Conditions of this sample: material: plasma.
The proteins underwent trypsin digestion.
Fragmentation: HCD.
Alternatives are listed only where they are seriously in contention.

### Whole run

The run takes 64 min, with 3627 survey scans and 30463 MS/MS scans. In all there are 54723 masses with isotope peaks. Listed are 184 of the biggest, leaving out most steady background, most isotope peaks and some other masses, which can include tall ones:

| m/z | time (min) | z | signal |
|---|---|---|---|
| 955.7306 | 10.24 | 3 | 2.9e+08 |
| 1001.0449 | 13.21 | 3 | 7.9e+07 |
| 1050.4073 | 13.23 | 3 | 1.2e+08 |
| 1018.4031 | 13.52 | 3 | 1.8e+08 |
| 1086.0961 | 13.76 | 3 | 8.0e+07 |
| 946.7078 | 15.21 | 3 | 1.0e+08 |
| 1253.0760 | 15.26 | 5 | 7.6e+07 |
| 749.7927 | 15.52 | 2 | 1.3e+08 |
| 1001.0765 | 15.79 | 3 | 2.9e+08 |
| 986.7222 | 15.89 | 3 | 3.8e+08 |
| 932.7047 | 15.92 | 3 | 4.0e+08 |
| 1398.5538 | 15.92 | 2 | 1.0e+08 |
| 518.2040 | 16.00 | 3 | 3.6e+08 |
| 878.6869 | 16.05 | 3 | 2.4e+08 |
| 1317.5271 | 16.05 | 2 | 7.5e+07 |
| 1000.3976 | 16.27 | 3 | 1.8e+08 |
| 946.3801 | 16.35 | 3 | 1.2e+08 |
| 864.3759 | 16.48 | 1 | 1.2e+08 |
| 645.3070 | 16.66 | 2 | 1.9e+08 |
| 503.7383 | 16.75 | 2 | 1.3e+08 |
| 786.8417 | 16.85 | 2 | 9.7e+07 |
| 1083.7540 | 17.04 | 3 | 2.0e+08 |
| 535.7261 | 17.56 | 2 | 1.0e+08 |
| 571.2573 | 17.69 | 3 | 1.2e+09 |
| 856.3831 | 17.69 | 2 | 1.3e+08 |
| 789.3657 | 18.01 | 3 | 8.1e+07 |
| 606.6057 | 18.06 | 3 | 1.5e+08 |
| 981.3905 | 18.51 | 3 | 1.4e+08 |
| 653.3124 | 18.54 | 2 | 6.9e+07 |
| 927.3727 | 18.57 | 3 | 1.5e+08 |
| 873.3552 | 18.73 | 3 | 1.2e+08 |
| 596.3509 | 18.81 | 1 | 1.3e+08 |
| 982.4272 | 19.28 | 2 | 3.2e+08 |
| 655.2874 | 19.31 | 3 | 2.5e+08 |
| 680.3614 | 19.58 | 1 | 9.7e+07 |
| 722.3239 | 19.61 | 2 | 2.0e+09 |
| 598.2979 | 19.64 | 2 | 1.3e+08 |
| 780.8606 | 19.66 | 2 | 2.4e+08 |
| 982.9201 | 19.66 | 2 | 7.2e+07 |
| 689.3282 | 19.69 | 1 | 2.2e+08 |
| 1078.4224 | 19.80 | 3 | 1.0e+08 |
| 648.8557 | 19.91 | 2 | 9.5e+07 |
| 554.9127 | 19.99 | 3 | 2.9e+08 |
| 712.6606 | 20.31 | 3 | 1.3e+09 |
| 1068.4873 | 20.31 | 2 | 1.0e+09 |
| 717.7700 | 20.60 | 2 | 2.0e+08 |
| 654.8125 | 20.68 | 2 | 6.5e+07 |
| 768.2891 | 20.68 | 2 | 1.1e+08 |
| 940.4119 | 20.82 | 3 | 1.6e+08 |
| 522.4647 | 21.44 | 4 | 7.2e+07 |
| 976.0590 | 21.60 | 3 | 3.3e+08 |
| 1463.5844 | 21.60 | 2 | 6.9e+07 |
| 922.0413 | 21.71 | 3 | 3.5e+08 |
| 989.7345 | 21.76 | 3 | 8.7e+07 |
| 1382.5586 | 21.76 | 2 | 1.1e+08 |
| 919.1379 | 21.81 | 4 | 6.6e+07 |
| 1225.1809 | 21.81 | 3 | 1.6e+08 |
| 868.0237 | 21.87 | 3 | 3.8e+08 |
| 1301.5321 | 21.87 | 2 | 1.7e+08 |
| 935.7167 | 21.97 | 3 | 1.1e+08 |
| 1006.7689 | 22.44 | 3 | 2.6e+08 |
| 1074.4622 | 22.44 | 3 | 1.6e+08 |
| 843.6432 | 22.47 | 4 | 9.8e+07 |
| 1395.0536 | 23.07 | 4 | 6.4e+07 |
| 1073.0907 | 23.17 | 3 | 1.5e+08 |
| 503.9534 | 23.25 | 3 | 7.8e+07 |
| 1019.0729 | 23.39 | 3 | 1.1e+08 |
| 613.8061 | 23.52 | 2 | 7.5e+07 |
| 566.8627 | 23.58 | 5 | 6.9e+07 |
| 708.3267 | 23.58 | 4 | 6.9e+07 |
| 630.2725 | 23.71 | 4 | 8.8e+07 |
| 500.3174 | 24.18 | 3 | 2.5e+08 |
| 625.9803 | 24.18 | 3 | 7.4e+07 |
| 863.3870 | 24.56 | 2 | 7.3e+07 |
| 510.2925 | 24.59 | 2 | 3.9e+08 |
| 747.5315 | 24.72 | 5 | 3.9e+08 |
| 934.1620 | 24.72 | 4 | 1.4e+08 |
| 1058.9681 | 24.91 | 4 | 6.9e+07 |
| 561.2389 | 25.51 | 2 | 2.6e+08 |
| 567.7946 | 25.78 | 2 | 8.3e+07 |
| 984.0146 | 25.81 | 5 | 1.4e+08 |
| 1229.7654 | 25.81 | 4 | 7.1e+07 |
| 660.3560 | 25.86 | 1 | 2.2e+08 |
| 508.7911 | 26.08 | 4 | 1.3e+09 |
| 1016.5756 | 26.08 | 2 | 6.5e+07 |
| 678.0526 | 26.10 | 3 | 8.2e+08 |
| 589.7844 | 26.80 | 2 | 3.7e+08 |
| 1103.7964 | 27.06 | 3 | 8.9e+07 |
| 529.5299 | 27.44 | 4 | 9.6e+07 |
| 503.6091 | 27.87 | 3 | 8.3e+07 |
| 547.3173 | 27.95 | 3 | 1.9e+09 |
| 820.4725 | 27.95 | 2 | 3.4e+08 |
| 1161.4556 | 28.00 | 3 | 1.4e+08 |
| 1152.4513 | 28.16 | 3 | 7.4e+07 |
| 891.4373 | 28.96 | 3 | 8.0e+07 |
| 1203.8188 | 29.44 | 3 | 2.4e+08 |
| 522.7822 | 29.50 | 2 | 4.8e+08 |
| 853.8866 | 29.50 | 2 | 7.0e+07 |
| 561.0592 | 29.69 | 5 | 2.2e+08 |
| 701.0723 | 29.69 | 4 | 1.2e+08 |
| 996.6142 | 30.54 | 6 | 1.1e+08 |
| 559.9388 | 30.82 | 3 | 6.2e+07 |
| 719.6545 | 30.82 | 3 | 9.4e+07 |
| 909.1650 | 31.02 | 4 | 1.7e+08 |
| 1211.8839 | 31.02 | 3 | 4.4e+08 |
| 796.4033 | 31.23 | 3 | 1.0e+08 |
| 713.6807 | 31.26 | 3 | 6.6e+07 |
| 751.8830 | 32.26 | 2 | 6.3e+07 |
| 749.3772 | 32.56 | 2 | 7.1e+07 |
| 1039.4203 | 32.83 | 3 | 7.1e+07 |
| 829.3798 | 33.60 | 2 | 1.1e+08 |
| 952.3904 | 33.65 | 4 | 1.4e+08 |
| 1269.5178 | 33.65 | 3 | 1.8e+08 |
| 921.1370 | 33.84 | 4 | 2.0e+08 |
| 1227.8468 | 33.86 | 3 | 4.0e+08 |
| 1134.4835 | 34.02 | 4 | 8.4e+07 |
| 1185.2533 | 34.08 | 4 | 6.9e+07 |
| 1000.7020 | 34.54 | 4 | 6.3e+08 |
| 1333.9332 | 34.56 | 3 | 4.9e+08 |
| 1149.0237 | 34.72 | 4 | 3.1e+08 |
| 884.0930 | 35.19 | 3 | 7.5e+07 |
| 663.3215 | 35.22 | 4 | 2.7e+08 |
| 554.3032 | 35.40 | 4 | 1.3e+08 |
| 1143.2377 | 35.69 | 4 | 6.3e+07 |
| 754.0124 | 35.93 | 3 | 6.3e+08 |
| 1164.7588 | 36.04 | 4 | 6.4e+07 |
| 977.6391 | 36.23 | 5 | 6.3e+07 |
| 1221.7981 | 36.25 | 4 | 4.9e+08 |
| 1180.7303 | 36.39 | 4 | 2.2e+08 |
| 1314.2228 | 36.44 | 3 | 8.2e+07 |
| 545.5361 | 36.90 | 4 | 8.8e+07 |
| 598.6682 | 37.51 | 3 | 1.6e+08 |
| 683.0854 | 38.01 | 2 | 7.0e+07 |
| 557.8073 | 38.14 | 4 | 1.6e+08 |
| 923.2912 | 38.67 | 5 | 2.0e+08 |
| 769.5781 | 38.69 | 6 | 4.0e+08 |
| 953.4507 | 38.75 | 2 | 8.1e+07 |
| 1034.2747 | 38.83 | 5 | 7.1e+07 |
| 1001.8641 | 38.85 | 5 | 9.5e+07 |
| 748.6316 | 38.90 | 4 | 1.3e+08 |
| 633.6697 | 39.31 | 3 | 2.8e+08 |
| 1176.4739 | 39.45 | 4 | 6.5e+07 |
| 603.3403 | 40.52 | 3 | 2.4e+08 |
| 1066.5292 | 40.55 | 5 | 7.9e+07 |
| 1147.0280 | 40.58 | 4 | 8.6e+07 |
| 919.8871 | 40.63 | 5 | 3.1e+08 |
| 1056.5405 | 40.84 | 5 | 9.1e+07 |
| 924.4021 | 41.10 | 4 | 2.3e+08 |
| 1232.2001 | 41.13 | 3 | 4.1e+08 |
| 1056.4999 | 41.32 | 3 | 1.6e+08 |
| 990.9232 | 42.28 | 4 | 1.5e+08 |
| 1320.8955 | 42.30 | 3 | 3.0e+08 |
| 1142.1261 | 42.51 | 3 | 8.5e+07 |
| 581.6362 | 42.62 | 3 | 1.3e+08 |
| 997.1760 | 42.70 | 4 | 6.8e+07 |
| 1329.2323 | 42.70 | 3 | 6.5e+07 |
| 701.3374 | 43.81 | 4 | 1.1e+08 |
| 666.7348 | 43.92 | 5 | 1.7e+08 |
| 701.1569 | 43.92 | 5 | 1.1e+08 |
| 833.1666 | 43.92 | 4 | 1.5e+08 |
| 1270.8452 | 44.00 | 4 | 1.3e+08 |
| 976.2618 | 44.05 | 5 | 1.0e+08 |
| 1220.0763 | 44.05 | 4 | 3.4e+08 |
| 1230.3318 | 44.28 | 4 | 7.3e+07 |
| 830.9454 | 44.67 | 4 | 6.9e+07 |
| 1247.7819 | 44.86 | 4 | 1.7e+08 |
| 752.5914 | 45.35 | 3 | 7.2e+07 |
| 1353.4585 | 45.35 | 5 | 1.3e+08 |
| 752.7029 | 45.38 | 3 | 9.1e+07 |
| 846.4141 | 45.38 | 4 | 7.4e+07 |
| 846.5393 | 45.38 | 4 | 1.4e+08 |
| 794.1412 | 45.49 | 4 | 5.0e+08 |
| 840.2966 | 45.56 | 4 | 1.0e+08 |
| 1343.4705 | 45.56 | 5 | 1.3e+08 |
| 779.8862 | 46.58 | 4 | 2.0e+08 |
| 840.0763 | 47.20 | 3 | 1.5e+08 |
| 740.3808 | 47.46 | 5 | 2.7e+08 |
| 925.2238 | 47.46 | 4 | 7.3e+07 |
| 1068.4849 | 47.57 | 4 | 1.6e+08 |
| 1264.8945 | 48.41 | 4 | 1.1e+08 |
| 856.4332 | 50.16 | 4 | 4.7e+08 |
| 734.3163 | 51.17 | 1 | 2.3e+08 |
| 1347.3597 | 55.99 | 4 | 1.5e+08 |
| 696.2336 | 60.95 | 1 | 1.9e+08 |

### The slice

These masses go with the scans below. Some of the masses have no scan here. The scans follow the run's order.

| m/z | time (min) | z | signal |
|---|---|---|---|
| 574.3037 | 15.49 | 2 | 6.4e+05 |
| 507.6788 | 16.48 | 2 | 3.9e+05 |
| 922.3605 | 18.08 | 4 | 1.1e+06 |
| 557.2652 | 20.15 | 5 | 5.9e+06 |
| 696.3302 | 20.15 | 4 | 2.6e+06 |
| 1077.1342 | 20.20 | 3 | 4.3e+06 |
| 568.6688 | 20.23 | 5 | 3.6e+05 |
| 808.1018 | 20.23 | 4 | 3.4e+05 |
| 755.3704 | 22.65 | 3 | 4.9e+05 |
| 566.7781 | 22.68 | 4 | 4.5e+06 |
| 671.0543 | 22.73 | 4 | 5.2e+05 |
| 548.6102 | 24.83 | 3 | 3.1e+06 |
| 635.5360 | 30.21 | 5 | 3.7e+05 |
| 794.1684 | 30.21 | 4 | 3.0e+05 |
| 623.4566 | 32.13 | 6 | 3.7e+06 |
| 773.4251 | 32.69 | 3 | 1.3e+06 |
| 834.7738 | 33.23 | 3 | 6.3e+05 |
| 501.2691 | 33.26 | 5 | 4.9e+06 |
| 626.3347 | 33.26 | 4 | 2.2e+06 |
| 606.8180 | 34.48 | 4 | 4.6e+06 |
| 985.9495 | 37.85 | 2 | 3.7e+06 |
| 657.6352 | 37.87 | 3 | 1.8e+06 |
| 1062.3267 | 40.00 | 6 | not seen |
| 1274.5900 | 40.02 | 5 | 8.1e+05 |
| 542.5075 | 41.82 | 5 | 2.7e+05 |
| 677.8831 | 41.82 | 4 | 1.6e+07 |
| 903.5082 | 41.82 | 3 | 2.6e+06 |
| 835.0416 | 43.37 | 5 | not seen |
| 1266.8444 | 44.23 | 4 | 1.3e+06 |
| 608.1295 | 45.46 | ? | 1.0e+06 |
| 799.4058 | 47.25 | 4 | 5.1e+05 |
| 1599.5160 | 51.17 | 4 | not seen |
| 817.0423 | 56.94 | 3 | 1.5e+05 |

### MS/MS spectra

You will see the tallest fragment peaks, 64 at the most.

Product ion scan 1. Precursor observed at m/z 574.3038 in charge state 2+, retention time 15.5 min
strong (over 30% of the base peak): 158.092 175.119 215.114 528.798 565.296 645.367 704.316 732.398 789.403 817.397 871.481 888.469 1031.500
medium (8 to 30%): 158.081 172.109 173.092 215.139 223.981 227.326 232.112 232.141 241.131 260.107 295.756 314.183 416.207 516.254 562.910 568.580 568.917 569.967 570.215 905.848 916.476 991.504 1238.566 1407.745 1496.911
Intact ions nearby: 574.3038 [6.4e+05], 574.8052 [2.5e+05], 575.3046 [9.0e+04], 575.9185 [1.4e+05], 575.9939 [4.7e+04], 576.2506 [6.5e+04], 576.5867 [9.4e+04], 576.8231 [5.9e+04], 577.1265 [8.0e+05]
Ions assigned: 732.40 y8 | 789.40 a8 | 817.40 b8 | 175.12 y1 | 888.47 a9 | 704.32 b7 | 215.11 y2-NH3 | 645.37 y7 | 565.30 precursor-H2O(2+) | 871.48 y9-NH3 | 1031.50 y10-NH3 | 158.09 y1-NH3 | 232.14 y2 | 232.11 a2 | 416.21 b3 | 916.48 b9 | 314.18 y3-NH3 | 516.25 y10-NH3(2+) | 260.11 b2
Ranked matches:
1. VC(+57.02)RSGSGLVGR | 0.99

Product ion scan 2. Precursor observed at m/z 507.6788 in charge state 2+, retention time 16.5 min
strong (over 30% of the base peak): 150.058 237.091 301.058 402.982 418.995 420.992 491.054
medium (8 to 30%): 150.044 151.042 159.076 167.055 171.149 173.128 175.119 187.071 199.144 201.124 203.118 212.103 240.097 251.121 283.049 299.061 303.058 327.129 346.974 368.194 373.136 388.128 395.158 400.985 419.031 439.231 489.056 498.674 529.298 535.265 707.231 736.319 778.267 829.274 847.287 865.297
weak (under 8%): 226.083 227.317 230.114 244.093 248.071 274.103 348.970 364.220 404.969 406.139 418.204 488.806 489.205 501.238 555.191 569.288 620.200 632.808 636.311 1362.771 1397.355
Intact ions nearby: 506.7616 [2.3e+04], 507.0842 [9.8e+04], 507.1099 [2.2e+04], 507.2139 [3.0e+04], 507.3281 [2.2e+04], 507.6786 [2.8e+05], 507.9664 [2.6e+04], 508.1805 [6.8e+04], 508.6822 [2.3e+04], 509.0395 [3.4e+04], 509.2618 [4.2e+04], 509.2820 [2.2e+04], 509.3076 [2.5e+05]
Ions assigned: 150.06 y1 | 237.09 y2 | 187.07 b2 | 778.27 b8 | 159.08 a2 | 865.30 b9 | 847.29 b9-H2O | 373.14 b4 | 707.23 b7 | 498.67 precursor-H2O(2+) | 395.16 y4 | 244.09 b3 | 406.14 int SC(+57.02)SA | 274.10 int GES | 555.19 y5 | 620.20 b6 | 226.08 b3-H2O
Ranked matches:
1. ADGESC(+57.02)SASM | 0.99

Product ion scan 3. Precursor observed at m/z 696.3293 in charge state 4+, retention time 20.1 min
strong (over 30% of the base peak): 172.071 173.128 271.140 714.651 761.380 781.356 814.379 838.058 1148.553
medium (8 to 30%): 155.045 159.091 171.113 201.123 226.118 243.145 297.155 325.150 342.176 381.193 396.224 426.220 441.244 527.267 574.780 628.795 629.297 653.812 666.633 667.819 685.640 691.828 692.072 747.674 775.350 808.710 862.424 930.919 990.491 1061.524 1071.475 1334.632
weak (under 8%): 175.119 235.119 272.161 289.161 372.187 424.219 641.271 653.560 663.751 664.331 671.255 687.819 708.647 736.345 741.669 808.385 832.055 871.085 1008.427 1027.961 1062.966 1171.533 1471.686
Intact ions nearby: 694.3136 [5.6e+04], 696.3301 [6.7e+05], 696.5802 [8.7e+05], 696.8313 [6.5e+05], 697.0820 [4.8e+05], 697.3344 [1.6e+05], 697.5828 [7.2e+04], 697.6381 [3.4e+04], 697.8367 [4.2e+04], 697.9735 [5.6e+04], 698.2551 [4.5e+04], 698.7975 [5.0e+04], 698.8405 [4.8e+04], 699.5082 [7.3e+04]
Ions assigned: 172.07 b2 | 781.36 y20(3+) | 271.14 b3 | 814.38 y21(3+) | 761.38 y6 | 838.06 y22(3+) | 714.65 y18(3+) | 1148.55 y10 | 173.13 int VT-CO | 342.18 b4 | 747.67 y19(3+) | 159.09 imm W | 1071.48 y18(2+) | 862.42 y7 | 527.27 y4 | 692.07 precursor-NH3(4+) | 171.11 int VA | 243.15 a3 | 930.92 y15(2+) | 201.12 int VT | 381.19 y6(2+) | 441.24 b5 | 155.05 b2-NH3 | 1334.63 y11 | 325.15 b4-NH3 | 990.49 y8 | 1061.52 y9 | 685.64 y17(3+) | 691.83 precursor-H2O(4+) | 653.81 y23(4+) M+1 | 628.80 y22(4+) | 426.22 y3 | 574.78 y10(2+) | 667.82 y11(2+) | 666.63 y16(3+) | 175.12 y1 | 832.06 b23(3+) | 424.22 b5-NH3 | 1027.96 y17(2+) | 235.12 int PH | 1171.53 y20(2+) | 871.09 y23(3+) | 1471.69 y12 | 372.19 y6-H2O(2+) | 289.16 y2 | 664.33 y5 | 653.56 y23(4+) | 736.35 y12(2+) | 272.16 int AVT | 1062.97 y18-NH3(2+)
Ranked matches:
1. GNVAVTVSGHTC(+57.02)QHWSAQTPHTHNR | 0.99

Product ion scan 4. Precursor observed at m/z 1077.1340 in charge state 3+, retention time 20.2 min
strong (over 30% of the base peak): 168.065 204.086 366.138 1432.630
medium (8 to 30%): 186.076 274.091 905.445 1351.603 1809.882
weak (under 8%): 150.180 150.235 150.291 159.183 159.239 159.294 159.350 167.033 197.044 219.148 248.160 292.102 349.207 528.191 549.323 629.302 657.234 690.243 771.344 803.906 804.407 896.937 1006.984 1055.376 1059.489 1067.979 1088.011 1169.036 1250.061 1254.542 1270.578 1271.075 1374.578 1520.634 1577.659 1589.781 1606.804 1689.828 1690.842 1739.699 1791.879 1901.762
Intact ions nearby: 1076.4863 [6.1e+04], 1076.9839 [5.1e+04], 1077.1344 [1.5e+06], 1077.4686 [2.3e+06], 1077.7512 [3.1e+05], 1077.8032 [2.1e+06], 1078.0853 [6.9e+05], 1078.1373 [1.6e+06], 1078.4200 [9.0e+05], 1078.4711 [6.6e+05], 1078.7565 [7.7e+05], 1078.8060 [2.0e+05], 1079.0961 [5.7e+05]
Ions assigned: 366.14 HexHexNAc | 204.09 HexNAc | 168.07 HexNAc-2H2O | 186.08 HexNAc-H2O | 1809.88 Y1 | 905.45 Y1(2+) | 1169.04 Y4(2+) | 1250.06 Y5(2+) | 1006.98 Y2(2+) | 528.19 Hex2HexNAc | 1088.01 Y3(2+) | 1606.80 Y0 | 549.32 y5 | 349.21 y3 | 804.41 Y0(2+) M+1 | 803.91 Y0(2+) | 248.16 y2 | 771.34 b7 | 219.15 a2
Ranked matches:
1. FVEGSHNSTVSLTTK carrying about 1623 Da of N-glycan of unsettled composition | 0.90

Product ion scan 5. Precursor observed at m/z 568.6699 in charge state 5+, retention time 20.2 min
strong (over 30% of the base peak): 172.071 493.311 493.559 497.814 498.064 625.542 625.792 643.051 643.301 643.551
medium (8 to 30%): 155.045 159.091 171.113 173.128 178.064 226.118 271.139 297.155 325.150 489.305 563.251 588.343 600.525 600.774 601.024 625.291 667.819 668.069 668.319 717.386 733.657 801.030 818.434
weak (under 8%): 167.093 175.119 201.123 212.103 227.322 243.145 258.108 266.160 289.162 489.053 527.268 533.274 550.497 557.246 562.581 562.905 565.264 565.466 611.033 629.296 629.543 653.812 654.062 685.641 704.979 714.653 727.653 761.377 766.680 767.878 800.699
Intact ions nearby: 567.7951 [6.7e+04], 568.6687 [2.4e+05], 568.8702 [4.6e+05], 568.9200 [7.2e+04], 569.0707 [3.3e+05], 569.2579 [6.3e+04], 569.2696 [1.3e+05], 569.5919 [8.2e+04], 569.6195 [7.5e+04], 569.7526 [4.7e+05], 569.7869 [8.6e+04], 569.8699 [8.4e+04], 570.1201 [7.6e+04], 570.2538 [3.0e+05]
Ions assigned: 172.07 b2 | 733.66 y18(3+) | 668.32 y11(2+) M+1 | 667.82 y11(2+) | 155.05 b2-NH3 | 271.14 b3 | 159.09 imm W | 325.15 b4-NH3 | 565.26 precursor-NH3(5+) | 565.47 precursor-NH3(5+) M+1 | 175.12 y1 | 527.27 y4 | 761.38 y6 | 243.15 a3 | 685.64 y16(3+) | 766.68 y19(3+) | 289.16 y2
Ranked matches:
1. GNVAVTVSGHTC(+57.02)QH(+57.02)WSAQTPHTHNR | 0.20
2. GNVAVTVSGH(+57.02)TC(+57.02)QHWSAQTPHTHNR | 0.20

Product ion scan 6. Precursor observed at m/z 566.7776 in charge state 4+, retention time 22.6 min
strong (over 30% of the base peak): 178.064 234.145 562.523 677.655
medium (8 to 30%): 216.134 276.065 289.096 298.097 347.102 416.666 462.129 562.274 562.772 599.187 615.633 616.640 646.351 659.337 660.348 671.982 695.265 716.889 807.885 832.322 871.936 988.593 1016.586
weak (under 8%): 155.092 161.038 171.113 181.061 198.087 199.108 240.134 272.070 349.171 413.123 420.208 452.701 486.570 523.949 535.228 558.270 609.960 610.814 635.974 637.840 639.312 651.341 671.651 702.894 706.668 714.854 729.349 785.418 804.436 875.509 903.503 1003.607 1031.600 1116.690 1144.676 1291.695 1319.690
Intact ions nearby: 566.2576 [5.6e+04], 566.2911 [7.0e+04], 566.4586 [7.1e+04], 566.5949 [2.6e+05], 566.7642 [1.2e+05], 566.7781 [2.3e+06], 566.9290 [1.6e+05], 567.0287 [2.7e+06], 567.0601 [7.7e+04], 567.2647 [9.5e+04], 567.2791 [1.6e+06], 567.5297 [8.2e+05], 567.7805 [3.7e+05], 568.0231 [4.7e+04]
Ions assigned: 234.15 y2 | 677.66 b18(3+) | 562.52 precursor-NH3(4+) | 695.27 y6 | 562.77 precursor-NH3(4+) M+1 | 660.35 b12(2+) | 616.64 y17(3+) | 615.63 b16(3+) | 289.10 b2 | 716.89 b13(2+) | 659.34 y18(3+) | 832.32 y7 | 562.27 precursor-H2O(4+) | 216.13 y2-H2O | 462.13 int C(+57.02)DAD | 416.67 y7(2+) | 276.07 int C(+57.02)D | 347.10 int C(+57.02)DA | 298.10 int HC(+57.02) | 610.81 b11(2+) | 523.95 b14(3+) | 420.21 y4 | 651.34 b12-H2O(2+) | 785.42 b14(2+) | 349.17 y3 | 639.31 b17(3+) | 272.07 b2-NH3 | 413.12 int HC(+57.02)D | 706.67 b19(3+) | 1291.70 a12 | 1319.69 b12
Ranked matches:
1. C(+57.02)QKGFVLRGSSVIHC(+57.02)DADSK | 0.99

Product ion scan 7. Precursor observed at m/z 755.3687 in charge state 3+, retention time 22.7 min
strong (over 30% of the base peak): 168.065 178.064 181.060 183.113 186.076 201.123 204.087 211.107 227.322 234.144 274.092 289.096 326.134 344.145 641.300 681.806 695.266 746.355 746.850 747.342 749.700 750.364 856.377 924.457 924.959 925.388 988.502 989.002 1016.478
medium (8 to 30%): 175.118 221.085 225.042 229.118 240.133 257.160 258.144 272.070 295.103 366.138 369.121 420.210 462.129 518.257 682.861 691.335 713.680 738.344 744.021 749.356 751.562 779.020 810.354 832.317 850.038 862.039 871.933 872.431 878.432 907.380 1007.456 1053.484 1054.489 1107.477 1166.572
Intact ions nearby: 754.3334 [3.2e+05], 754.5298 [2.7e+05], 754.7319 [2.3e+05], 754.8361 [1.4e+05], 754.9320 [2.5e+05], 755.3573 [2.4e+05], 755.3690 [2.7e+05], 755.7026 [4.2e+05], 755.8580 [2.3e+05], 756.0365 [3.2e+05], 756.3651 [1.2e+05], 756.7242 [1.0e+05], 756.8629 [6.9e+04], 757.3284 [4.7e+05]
Same neutral mass as scan 6, in a different charge state and at about the same time. The peaks in common include that scan's b2, y2, y4, y6 and y7.
Ions assigned: 234.14 y2 | 749.70 precursor-NH3(3+) | 924.96 y17(2+) M+1 | 989.00 y18(2+) M+1 | 289.10 b2 | 924.46 y17(2+) | 988.50 y18(2+) | 695.27 y6 | 832.32 y7 | 420.21 y4 | 272.07 b2-NH3 | 1007.46 b18-NH3(2+)
Ranked matches:
1. C(+57.02)QKGFVLRGSSVIHC(+57.02)DADSK | 0.90

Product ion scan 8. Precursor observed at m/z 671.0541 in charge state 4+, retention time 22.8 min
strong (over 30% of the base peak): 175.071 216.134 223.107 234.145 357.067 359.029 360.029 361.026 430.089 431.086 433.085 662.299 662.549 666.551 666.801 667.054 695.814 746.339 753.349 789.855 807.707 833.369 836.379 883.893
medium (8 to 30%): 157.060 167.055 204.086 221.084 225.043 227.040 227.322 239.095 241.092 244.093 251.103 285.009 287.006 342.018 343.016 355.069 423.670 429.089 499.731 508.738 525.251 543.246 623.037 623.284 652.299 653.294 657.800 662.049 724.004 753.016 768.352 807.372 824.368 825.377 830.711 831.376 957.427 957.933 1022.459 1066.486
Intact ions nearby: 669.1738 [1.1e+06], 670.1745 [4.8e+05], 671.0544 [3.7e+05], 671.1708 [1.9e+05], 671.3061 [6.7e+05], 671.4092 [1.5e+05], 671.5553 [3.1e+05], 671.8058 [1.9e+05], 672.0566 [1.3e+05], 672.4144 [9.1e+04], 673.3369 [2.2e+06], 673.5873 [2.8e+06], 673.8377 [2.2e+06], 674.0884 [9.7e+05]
Ions assigned: 833.37 y15(2+) | 666.80 precursor-NH3(4+) | 836.38 y22(3+) | 695.81 y12(2+) | 789.86 y14(2+) | 175.07 b2 | 234.15 y2 | 753.35 y20(3+) M+1 | 667.05 precursor-NH3(4+) M+1 | 883.89 y16(2+) | 666.55 precursor-H2O(4+) | 216.13 y2-H2O | 746.34 y13(2+) | 223.11 int SY-CO | 652.30 y11(2+) | 244.09 b3-H2O | 753.02 y20(3+) | 957.93 y17(2+) M+1 | 499.73 b9-H2O(2+) | 157.06 b2-H2O | 768.35 b7 | 807.37 y21(3+) | 957.43 y17(2+) | 508.74 b9(2+) | 251.10 int SY | 824.37 y15-H2O(2+) | 543.25 b10-H2O(2+) | 724.00 y19(3+)
Ranked matches:
1. SSSYSKQFTSSTSYNRGDSTFESK | 0.99

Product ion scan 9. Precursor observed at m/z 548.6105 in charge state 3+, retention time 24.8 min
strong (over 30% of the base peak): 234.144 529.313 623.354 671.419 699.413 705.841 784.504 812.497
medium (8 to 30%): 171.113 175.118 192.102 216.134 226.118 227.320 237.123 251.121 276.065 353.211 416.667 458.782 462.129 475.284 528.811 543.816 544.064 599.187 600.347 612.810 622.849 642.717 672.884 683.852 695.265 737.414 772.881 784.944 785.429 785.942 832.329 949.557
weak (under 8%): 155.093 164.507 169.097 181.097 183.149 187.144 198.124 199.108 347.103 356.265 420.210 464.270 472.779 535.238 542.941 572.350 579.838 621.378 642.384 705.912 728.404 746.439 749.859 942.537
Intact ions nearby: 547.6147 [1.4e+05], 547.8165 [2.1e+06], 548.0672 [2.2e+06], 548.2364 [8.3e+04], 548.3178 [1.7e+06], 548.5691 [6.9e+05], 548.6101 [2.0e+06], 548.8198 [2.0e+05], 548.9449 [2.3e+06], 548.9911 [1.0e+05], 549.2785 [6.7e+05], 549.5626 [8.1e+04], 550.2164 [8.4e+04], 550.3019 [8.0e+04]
Relative to scan 6, the neutral mass is about 620.27 Da lighter. Recurring here: scan 6's y2, y4, y6, y7 and y7(2+). Moved by the same mass, divided by the ion's charge: scan 6's b12 to 699.41 (b7 here), b14(2+) to 475.28 (b9(2+) here).
Ions assigned: 705.84 b13(2+) | 234.14 y2 | 812.50 b8 | 784.50 a8 | 699.41 b7 | 671.42 a7 | 695.27 y6 | 416.67 y7(2+) | 612.81 b11(2+) | 832.33 y7 | 475.28 b9(2+) | 600.35 b6 | 949.56 b9 | 216.13 y2-H2O | 462.13 int C(+57.02)DAD | 772.88 y14(2+) | 535.24 y5 | 542.94 precursor-NH3(3+) | 572.35 a6 | 347.10 int C(+57.02)DA | 420.21 y4
Ranked matches:
1. VLRGSSVIHC(+57.02)DADSK | 0.99

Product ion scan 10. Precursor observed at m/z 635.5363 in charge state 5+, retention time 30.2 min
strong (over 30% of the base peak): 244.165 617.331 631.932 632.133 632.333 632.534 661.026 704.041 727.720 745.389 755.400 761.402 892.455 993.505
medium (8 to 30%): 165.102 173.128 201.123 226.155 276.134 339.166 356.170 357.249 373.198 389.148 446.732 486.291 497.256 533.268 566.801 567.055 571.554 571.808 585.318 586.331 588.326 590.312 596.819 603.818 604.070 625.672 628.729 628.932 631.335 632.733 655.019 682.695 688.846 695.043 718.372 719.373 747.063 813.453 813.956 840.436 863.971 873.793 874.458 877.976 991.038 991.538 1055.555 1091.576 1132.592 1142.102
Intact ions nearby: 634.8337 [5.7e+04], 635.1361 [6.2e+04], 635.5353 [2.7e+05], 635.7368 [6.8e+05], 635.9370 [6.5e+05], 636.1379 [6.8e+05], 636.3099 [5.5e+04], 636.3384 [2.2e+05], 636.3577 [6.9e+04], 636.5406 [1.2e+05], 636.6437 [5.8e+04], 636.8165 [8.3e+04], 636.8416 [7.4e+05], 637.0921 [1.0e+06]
Ions assigned: 632.33 precursor-NH3(5+) M+1 | 704.04 b19(3+) | 244.17 y2 | 632.13 precursor-NH3(5+) | 745.39 y6 | 631.93 precursor-H2O(5+) | 632.53 precursor-NH3(5+) M+2 | 727.72 b20(3+) | 761.40 b21(3+) | 617.33 y5 | 892.46 y7 | 661.03 b18(3+) | 993.51 y8 | 446.73 y7(2+) | 356.17 b3 | 632.73 precursor-NH3(5+) M+3 | 486.29 y4 | 357.25 y3 | 1132.59 b21-H2O(2+) | 173.13 int TV-CO | 991.54 b18(2+) M+1 | 840.44 y22(3+) | 201.12 int TV | 389.15 int QME | 1055.56 b19(2+) | 373.20 y6(2+) | 991.04 b18(2+) | 497.26 y8(2+) | 276.13 int FQ | 585.32 b16(3+) | 226.16 y2-H2O
Ranked matches:
1. FAHTVVTSRVVNRANTVQEATFQMELPK | 0.90

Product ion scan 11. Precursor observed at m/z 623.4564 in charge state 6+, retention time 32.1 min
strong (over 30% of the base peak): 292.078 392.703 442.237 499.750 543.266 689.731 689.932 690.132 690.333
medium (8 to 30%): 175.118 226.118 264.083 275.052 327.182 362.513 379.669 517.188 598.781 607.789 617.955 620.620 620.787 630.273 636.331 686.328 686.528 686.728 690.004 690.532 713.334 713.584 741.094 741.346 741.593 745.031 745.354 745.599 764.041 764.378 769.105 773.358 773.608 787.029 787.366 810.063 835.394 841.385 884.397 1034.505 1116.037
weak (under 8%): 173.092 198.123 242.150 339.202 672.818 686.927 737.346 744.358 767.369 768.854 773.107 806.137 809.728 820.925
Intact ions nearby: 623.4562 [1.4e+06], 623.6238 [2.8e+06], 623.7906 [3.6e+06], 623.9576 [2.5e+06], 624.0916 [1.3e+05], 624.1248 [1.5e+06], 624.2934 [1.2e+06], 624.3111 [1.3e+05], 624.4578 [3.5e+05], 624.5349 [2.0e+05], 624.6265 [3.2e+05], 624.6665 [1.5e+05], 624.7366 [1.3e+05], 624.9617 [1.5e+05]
Ions assigned: 543.27 y10(2+) | 442.24 y8(2+) | 292.08 b2 | 392.70 y7(2+) | 499.75 y9(2+) | 764.38 y21(3+) M+1 | 607.79 y11(2+) | 787.37 b20(3+) M+1 | 620.79 precursor-NH3(6+) M+1 | 517.19 b4 | 841.39 b21(3+) | 764.04 y21(3+) | 620.62 precursor-NH3(6+) | 175.12 y1 | 810.06 y22(3+) M+1 | 745.03 y20(3+) | 362.51 y10(3+) | 264.08 a2 | 327.18 y6(2+) | 787.03 b20(3+) | 636.33 y6-NH3 | 598.78 y11-H2O(2+) | 884.40 b22(3+) | 630.27 b5 | 339.20 int PQL | 809.73 y22(3+) | 767.37 y7-NH3
Ranked matches:
1. MC(+57.02)PQLQQYEMHGPEGLRVGFYESDVMGRGHAR | 0.90

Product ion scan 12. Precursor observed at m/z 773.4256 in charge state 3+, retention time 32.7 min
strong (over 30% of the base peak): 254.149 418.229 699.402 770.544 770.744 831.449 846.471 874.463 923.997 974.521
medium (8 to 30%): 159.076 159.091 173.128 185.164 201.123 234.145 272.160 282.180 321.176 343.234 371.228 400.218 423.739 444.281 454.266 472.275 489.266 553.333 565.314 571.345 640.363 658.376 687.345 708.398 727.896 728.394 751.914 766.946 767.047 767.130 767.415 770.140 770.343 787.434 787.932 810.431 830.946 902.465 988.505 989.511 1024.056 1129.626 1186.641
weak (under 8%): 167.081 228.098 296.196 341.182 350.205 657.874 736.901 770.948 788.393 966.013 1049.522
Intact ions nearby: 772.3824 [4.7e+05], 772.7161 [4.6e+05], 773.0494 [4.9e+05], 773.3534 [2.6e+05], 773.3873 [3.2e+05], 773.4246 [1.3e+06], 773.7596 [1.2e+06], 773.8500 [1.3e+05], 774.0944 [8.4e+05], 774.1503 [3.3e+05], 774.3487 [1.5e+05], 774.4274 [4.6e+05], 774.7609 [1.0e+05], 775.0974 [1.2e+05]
Ions assigned: 874.46 y18(2+) | 974.52 y20(2+) | 254.15 b3-H2O | 418.23 y4 | 699.40 y7 | 924.00 y19(2+) | 831.45 y17(2+) M+1 | 846.47 y8 | 830.95 y17(2+) | 371.23 b4 | 1186.64 y12 | 173.13 int VT-CO | 1024.06 y21(2+) | 272.16 b3 | 553.33 b6-H2O | 201.12 int VT | 489.27 y5 | 751.91 y15(2+) | 454.27 b5-H2O | 571.35 b6 | 787.93 y16(2+) M+1 | 234.15 y2 | 343.23 a4 | 159.08 b2 | 728.39 b16-H2O(2+) M+1 | 767.42 precursor-H2O(3+) | 787.43 y16(2+) | 472.28 b5 | 810.43 b17(2+) | 282.18 int PLA | 400.22 y4-H2O | 658.38 b7 | 727.90 b16-H2O(2+) | 423.74 y8(2+) | 321.18 y3 | 444.28 a5 | 565.31 y11(2+) | 640.36 b7-H2O | 1129.63 y11 | 708.40 y14(2+) | 350.21 y7(2+) | 657.87 y13(2+) | 736.90 b16(2+) | 966.01 y20-NH3(2+) | 341.18 int GPSV
Ranked matches:
1. GTLVTVSSASTKGPSVFPLAPSSK | 0.99

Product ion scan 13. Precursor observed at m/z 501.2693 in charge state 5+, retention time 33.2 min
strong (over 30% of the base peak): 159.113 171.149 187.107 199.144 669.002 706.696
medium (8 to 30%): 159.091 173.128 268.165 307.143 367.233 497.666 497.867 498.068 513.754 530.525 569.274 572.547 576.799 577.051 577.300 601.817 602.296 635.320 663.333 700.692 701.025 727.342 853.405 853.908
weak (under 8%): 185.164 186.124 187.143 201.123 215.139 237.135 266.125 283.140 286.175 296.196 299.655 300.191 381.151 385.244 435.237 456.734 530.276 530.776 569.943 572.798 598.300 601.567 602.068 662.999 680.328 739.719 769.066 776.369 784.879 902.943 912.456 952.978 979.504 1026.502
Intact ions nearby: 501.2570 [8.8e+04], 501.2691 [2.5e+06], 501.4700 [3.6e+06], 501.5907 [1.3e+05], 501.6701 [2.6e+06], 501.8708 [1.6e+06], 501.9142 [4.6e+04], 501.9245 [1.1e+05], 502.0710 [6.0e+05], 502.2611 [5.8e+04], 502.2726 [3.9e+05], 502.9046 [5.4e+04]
Ions assigned: 159.11 int VS-CO | 171.15 a2 | 706.70 y17(3+) | 669.00 y16(3+) | 199.14 b2 | 187.11 int VS | 635.32 y15(3+) | 498.07 precursor-NH3(5+) M+1 | 602.30 y14(3+) | 307.14 y2 | 513.75 y8(2+) | 173.13 int TV-CO | 268.17 b3-H2O | 853.91 y13(2+) M+1 | 159.09 imm W | 367.23 b4-H2O | 497.87 precursor-NH3(5+) | 569.27 y13(3+) | 853.41 y13(2+) | 663.33 y10(2+) | 497.67 precursor-H2O(5+) | 727.34 y5 | 286.18 b3 | 902.94 y14(2+) | 784.88 y12(2+) | 201.12 int TV | 215.14 int LT | 381.15 int HQD | 300.19 int SVL | 1026.50 y8 | 598.30 y4 | 912.46 y7 | 237.14 int VH | 187.14 int LT-CO | 776.37 y12-NH3(2+) | 266.13 int HQ | 435.24 y3 | 456.73 y7(2+) | 739.72 y18(3+) | 385.24 b4 | 299.66 y4(2+) | 186.12 int GK
Ranked matches:
1. VVSVLTVVHQDWLNGKEYKC(+57.02)K | 0.99

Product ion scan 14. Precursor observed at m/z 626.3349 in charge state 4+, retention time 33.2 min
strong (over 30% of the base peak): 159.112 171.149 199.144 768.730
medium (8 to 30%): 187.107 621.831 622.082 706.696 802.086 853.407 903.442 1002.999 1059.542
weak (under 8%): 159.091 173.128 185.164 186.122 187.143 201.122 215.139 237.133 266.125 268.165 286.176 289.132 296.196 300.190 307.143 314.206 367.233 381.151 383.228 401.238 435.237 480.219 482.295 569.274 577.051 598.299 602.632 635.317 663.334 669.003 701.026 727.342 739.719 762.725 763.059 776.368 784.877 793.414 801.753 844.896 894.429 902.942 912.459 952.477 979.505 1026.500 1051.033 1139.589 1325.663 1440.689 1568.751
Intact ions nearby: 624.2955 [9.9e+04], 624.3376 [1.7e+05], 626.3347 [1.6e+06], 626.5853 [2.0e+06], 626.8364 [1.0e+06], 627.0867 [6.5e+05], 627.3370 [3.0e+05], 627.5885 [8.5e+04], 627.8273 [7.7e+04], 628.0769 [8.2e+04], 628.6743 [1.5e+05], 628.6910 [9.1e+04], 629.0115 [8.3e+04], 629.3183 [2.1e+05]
The same neutral mass as scan 13, at another charge and at about the same time. Shared peaks include scan 13's y12(2+), y13(2+), y13(3+), y14(2+), y15(3+), y16(3+), y17(3+) and y18(3+).
Ions assigned: 768.73 y19(3+) | 171.15 a2 | 199.14 b2 | 159.11 int VS-CO | 706.70 y17(3+) | 187.11 int VS | 622.08 precursor-NH3(4+) | 802.09 y20(3+) M+1 | 853.41 y13(2+) | 1003.00 y16(2+) | 903.44 y14(2+) M+1 | 1059.54 y17(2+) | 621.83 precursor-H2O(4+) | 669.00 y16(3+) | 307.14 y2 | 902.94 y14(2+) | 801.75 y20(3+) | 159.09 imm W | 268.17 b3-H2O | 739.72 y18(3+) | 286.18 b3 | 1026.50 y8 | 296.20 int VLT-H2O | 952.48 y15(2+) | 598.30 y4 | 237.13 int VH | 173.13 int TV-CO | 912.46 y7 | 663.33 y10(2+) | 381.15 int HQD | 401.24 int SVLT | 435.24 y3 | 727.34 y5 | 266.13 int HQ | 300.19 int SVL | 215.14 int LT | 784.88 y12(2+) | 367.23 b4-H2O | 1051.03 y17-NH3(2+) | 289.13 y2-H2O | 314.21 int VLT | 635.32 y15(3+) | 1325.66 y10 | 201.12 int TV | 187.14 int LT-CO | 480.22 int VHQD | 776.37 y12-NH3(2+) | 844.90 y13-NH3(2+) | 894.43 y14-NH3(2+) | 1440.69 y11 | 569.27 y13(3+) | 186.12 int GK | 1139.59 y9 | 1568.75 y12
Ranked matches:
1. VVSVLTVVHQDWLNGKEYKC(+57.02)K | 0.99

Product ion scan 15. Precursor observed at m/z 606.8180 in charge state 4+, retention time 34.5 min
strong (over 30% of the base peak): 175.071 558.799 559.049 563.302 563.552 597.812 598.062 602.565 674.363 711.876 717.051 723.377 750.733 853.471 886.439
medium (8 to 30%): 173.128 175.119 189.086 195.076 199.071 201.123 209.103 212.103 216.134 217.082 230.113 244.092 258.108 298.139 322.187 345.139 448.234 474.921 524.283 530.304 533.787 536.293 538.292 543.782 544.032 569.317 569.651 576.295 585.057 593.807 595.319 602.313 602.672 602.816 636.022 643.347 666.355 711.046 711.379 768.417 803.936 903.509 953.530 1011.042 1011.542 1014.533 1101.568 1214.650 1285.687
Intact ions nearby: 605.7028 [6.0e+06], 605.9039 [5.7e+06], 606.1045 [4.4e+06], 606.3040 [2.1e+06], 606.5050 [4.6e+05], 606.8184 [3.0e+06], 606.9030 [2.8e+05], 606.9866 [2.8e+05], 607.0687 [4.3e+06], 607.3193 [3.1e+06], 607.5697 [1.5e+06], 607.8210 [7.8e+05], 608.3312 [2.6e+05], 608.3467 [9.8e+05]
Ions assigned: 563.55 y21(4+) M+1 | 723.38 y7 | 674.36 y19(3+) | 563.30 y21(4+) | 602.57 precursor-NH3(4+) | 886.44 y8 | 853.47 y16(2+) | 717.05 y20(3+) | 175.07 b2 | 711.88 y13(2+) | 602.82 precursor-NH3(4+) M+1 | 803.94 y15(2+) | 1101.57 y10 | 230.11 int TQ | 569.65 y16(3+) M+1 | 602.31 precursor-H2O(4+) | 1285.69 y12 | 258.11 b3-H2O | 1011.54 y19(2+) M+1 | 569.32 y16(3+) | 175.12 y1 | 636.02 y18(3+) | 595.32 y5 | 643.35 y12(2+) | 1214.65 y11 | 322.19 int ALH | 212.10 int TQ-H2O | 524.28 y4 | 209.10 int HA | 768.42 y14(2+) | 666.36 y6 | 201.12 int TV | 173.13 int TV-CO | 216.13 int SK | 217.08 int DT | 1011.04 y19(2+) | 244.09 int QD | 474.92 y13(3+) | 536.29 y15(3+) | 1014.53 y9 | 585.06 y22(4+) | 345.14 int TQD | 189.09 int ST | 199.07 int DT-H2O | 953.53 y18(2+)
Ranked matches:
1. SSTQDTVVALHALSKYGAATFTR | 0.99

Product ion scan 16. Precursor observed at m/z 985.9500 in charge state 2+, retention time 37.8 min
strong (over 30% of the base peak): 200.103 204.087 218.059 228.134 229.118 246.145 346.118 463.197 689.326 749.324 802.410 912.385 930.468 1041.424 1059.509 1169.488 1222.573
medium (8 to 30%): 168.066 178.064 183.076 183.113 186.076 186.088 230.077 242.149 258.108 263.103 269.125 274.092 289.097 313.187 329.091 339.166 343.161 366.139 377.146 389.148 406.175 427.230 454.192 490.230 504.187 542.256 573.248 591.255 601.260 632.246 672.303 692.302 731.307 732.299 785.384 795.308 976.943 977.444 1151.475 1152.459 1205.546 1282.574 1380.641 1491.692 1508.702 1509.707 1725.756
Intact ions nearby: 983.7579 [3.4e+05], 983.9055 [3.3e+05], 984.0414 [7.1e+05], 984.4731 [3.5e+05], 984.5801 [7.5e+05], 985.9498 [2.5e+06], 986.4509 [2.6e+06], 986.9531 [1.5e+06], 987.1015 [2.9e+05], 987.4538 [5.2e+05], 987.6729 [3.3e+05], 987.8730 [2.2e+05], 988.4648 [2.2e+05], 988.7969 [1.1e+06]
Ions assigned: 749.32 y7 | 228.13 y2-H2O | 912.39 y8 | 200.10 b2 | 1222.57 b10 | 246.15 y2 | 1059.51 b9 | 229.12 y2-NH3 | 802.41 b7 | 1169.49 y10 | 1041.42 y9 | 463.20 y4 | 930.47 b8 | 689.33 b6 | 346.12 int QGC(+57.02) | 218.06 int GC(+57.02) | 591.26 y5 | 977.44 precursor-NH3(2+) | 183.08 b2-NH3 | 406.18 y3 | 313.19 b3 | 785.38 b7-NH3 | 377.15 int NDF | 1509.71 b13 M+1 | 1508.70 b13 | 1282.57 y11 | 542.26 b5 | 692.30 y6 | 976.94 precursor-H2O(2+) | 289.10 int C(+57.02)Q | 1205.55 b10-NH3 | 343.16 int LND | 672.30 b6-NH3 | 490.23 int LNDF | 186.09 int QG | 389.15 y3-NH3 | 1380.64 b12 | 731.31 y7-H2O | 1725.76 b15 | 1151.48 y10-H2O | 427.23 b4 | 242.15 int QL | 732.30 y7-NH3 | 258.11 int QE | 1152.46 y10-NH3 | 230.08 int ND | 263.10 int DF
Ranked matches:
1. AQLNDFLQEYGTQGC(+57.02)QV | 0.99

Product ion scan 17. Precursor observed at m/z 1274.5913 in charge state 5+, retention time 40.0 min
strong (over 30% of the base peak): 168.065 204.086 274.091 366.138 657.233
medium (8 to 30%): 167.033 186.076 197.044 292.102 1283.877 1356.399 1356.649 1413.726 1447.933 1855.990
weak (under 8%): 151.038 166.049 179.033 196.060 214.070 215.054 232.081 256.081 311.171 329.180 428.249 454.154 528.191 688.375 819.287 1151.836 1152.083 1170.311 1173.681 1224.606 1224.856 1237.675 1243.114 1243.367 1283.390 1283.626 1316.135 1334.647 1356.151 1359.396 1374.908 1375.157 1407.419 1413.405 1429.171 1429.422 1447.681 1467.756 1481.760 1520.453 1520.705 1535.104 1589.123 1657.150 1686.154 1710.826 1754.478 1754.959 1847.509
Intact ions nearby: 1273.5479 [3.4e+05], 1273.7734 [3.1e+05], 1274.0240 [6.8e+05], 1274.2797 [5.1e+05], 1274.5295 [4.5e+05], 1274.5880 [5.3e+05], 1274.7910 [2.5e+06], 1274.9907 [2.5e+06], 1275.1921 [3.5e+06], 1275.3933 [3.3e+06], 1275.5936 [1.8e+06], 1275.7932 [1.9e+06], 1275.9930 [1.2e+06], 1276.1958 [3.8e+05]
Ions assigned: none made
Ranked matches: none found

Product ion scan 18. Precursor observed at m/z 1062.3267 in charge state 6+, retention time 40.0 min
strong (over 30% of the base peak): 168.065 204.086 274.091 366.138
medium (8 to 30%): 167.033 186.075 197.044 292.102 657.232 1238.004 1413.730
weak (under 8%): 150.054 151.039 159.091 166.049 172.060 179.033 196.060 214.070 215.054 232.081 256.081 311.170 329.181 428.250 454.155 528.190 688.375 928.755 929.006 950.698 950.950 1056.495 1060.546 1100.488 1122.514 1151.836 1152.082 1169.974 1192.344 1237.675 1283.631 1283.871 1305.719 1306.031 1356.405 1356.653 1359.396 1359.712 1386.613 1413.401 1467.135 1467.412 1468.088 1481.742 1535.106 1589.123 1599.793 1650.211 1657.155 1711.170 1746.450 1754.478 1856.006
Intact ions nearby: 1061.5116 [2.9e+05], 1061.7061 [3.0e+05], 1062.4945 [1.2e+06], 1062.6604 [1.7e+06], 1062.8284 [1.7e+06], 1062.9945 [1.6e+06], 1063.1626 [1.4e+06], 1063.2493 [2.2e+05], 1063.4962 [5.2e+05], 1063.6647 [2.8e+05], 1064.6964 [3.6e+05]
Ions assigned: none made
Ranked matches: none found

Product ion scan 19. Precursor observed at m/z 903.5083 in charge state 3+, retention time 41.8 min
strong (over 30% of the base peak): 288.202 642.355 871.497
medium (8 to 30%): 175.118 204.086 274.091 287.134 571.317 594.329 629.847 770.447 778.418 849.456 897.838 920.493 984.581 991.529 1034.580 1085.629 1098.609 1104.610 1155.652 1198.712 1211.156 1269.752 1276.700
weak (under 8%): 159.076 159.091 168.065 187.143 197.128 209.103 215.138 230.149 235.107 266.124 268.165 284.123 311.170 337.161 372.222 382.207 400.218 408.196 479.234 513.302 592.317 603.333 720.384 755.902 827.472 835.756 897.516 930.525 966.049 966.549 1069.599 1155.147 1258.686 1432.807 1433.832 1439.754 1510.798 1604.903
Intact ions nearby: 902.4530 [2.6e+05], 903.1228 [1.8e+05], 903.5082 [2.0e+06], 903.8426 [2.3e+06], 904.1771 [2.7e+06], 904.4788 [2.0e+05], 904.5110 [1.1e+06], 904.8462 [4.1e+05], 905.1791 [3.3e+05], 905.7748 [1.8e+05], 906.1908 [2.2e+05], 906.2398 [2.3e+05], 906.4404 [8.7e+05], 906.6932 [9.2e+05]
Ions assigned: 288.20 y2 | 871.50 y8 | 642.36 y6 | 770.45 y7 | 1085.63 y10 | 571.32 y5 | 991.53 b12 | 984.58 y9 | 1211.16 b26(2+) | 175.12 y1 | 1104.61 b13 | 1198.71 y11 | 920.49 b11 | 1034.58 y20(2+) | 849.46 b10 | 1276.70 b15 | 594.33 b14-H2O(2+) | 629.85 b15-H2O(2+) | 778.42 b9 | 897.84 precursor-NH3(3+) | 1269.75 y12 | 287.13 b4 | 1155.65 y23(2+) M+1 | 1098.61 y22(2+) | 372.22 a5 | 400.22 b5 | 215.14 int IT | 966.55 y19(2+) M+1 | 235.11 int AY | 1510.80 b17 | 230.15 int TK | 284.12 int PAD | 1069.60 b23(2+) | 1439.75 b16 | 1604.90 y15 | 720.38 b16(2+) | 187.14 int IT-CO | 755.90 b17(2+) | 197.13 int IT-H2O | 266.12 int GAH | 1258.69 b15-H2O | 209.10 int AH | 966.05 y19(2+) | 1432.81 y13 | 337.16 int GAHA | 1155.15 y23(2+) | 930.53 y18(2+) | 382.21 b5-H2O | 603.33 b14(2+) | 513.30 b6 | 159.08 b2
Ranked matches:
1. ASAGLLGAHAAAITAYALTLTKAPADLR | 0.99

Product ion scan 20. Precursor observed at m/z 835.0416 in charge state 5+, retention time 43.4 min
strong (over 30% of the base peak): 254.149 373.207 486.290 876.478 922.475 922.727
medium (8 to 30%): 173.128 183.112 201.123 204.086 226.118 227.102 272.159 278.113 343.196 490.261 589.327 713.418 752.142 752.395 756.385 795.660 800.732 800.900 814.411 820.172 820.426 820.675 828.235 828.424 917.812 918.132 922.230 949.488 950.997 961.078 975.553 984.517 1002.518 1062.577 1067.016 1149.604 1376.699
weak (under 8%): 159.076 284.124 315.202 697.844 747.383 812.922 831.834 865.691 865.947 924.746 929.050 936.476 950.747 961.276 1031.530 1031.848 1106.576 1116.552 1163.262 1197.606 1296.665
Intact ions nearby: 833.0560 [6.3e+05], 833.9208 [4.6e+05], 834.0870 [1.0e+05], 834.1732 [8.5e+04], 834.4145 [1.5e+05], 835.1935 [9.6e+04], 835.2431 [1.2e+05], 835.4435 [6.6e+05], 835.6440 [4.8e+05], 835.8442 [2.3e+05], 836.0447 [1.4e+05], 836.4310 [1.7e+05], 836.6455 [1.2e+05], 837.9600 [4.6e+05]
Ions assigned: 373.21 y3 | 876.48 y7 | 254.15 b3-H2O | 486.29 y4 | 201.12 b2 | 183.11 b2-H2O | 173.13 a2 | 343.20 b4 | 975.55 y8 | 1149.60 y10 | 917.81 b26(3+) | 713.42 y6 | 490.26 int VYNL | 226.12 int PQ | 278.11 int YN | 984.52 b28(3+) | 1062.58 y9 | 272.16 b3 | 227.10 int PE | 949.49 y26(3+) | 315.20 a4 | 284.12 int PDA | 159.08 int SA
Ranked matches:
1. VTAAPQSVC(+57.02)ALRAVDQSVLLMKPDAELSASSVYNLLPEK | 0.90

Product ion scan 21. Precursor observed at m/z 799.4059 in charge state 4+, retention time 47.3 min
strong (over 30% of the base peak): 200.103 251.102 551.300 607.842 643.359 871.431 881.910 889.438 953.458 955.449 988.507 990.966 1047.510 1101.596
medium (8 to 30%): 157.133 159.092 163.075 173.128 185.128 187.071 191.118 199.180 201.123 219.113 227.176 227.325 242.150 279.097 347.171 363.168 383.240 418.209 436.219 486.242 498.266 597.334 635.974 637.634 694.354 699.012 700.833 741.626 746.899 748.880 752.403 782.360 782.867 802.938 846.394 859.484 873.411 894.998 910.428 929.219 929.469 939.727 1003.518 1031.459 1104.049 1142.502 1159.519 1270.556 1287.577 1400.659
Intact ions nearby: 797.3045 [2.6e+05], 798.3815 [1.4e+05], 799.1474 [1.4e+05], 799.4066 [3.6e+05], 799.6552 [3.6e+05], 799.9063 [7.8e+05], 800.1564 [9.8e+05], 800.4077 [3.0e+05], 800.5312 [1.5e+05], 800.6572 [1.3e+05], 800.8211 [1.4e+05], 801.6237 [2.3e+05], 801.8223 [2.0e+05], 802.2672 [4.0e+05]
Ions assigned: 955.45 y15(2+) | 990.97 y16(2+) | 988.51 b9 | 1101.60 b10 | 871.43 y7 | 1047.51 y17(2+) | 551.30 b10(2+) | 881.91 y14(2+) | 607.84 b11(2+) | 200.10 int AQ | 643.36 b12(2+) | 889.44 b8 | 846.39 y13(2+) | 219.11 int AF | 185.13 int AL | 191.12 int AF-CO | 1031.46 y8 | 383.24 y3 | 1104.05 y18(2+) | 782.87 y12(2+) M+1 | 347.17 int FAQ | 1159.52 y9 | 700.83 y11(2+) | 1142.50 y9-NH3 | 418.21 int AFAQ | 1400.66 y11 | 1287.58 y10 | 782.36 y12(2+) | 187.07 b2 | 199.18 int LI-CO | 157.13 int AL-CO | 242.15 int LQ | 1270.56 y10-NH3 | 436.22 y7(2+) | 363.17 int AQY | 486.24 b9-NH3(2+) | 1003.52 y25(3+) | 498.27 y4 | 227.18 int LI
Ranked matches:
1. GEENFKALVLIAFAQYLQQC(+57.02)PFEDHVK | 0.99

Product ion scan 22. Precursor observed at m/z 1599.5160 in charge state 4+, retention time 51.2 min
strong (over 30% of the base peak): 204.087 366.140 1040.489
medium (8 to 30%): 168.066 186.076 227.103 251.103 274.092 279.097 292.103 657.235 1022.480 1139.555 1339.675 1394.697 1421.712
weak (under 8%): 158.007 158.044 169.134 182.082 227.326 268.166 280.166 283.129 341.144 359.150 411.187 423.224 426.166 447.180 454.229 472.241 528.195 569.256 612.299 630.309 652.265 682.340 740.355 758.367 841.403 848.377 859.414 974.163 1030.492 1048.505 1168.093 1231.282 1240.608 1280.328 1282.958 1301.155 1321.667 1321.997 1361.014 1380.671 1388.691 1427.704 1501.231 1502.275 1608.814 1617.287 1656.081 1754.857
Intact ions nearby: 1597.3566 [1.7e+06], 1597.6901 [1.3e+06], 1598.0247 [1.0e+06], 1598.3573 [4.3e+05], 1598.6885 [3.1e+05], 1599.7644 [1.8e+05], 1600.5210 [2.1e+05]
Ions assigned: none made
Ranked matches: no peptide assigned

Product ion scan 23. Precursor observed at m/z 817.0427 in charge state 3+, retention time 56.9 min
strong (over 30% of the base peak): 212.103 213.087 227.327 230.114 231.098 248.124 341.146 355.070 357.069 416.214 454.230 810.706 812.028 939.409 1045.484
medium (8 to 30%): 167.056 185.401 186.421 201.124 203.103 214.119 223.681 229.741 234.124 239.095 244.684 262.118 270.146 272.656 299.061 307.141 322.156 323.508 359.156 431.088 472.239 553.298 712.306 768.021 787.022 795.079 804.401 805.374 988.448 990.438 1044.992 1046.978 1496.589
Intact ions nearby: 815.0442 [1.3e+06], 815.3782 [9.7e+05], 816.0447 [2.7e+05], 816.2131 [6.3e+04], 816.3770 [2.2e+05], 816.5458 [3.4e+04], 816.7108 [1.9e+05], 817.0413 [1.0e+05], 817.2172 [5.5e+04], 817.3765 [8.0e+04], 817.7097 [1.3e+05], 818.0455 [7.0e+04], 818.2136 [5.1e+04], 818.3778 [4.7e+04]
Ions assigned: none made
Ranked matches: unknown

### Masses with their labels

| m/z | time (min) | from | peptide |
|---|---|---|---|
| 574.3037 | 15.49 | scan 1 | VC(+57.02)RSGSGLVGR |
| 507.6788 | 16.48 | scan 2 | ADGESC(+57.02)SASM |
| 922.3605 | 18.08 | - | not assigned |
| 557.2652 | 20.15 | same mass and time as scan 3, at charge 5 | GNVAVTVSGHTC(+57.02)QHWSAQTPHTHNR |
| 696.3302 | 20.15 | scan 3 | GNVAVTVSGHTC(+57.02)QHWSAQTPHTHNR |
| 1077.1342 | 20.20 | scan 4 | FVEGSHNSTVSLTTK with an N-glycan of about 1623 Da, composition not settled |
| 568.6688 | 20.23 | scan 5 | GNVAVTVSGHTC(+57.02)QH(+57.02)WSAQTPHTHNR (only a guess) |
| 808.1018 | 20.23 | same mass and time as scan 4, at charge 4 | FVEGSHNSTVSLTTK, glycosylated (about 1623 Da of glycan, composition uncertain) |
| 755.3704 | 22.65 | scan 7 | C(+57.02)QKGFVLRGSSVIHC(+57.02)DADSK |
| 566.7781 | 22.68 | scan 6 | C(+57.02)QKGFVLRGSSVIHC(+57.02)DADSK |
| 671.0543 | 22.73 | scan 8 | SSSYSKQFTSSTSYNRGDSTFESK |
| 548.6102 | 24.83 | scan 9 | VLRGSSVIHC(+57.02)DADSK |
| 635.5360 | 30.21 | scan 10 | FAHTVVTSRVVNRANTVQEATFQMELPK |
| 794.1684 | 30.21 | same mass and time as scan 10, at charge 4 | FAHTVVTSRVVNRANTVQEATFQMELPK |
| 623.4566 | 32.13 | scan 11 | MC(+57.02)PQLQQYEMHGPEGLRVGFYESDVMGRGHAR |
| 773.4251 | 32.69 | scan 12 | GTLVTVSSASTKGPSVFPLAPSSK |
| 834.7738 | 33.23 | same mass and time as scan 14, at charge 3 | VVSVLTVVHQDWLNGKEYKC(+57.02)K |
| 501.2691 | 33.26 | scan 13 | VVSVLTVVHQDWLNGKEYKC(+57.02)K |
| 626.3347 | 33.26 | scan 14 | VVSVLTVVHQDWLNGKEYKC(+57.02)K |
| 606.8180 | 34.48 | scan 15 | SSTQDTVVALHALSKYGAATFTR |
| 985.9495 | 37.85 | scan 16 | AQLNDFLQEYGTQGC(+57.02)QV |
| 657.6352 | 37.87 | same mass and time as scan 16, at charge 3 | AQLNDFLQEYGTQGC(+57.02)QV |
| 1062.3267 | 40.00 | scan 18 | not assigned |
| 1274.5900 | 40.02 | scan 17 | not assigned |
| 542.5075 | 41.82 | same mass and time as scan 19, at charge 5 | ASAGLLGAHAAAITAYALTLTKAPADLR |
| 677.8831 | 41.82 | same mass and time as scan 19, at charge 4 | ASAGLLGAHAAAITAYALTLTKAPADLR |
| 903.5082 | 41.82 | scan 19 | ASAGLLGAHAAAITAYALTLTKAPADLR |
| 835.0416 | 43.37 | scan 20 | VTAAPQSVC(+57.02)ALRAVDQSVLLMKPDAELSASSVYNLLPEK |
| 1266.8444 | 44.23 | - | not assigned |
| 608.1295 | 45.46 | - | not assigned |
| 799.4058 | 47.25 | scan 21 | GEENFKALVLIAFAQYLQQC(+57.02)PFEDHVK |
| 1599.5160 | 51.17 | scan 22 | not assigned |
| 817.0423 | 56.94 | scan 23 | not assigned |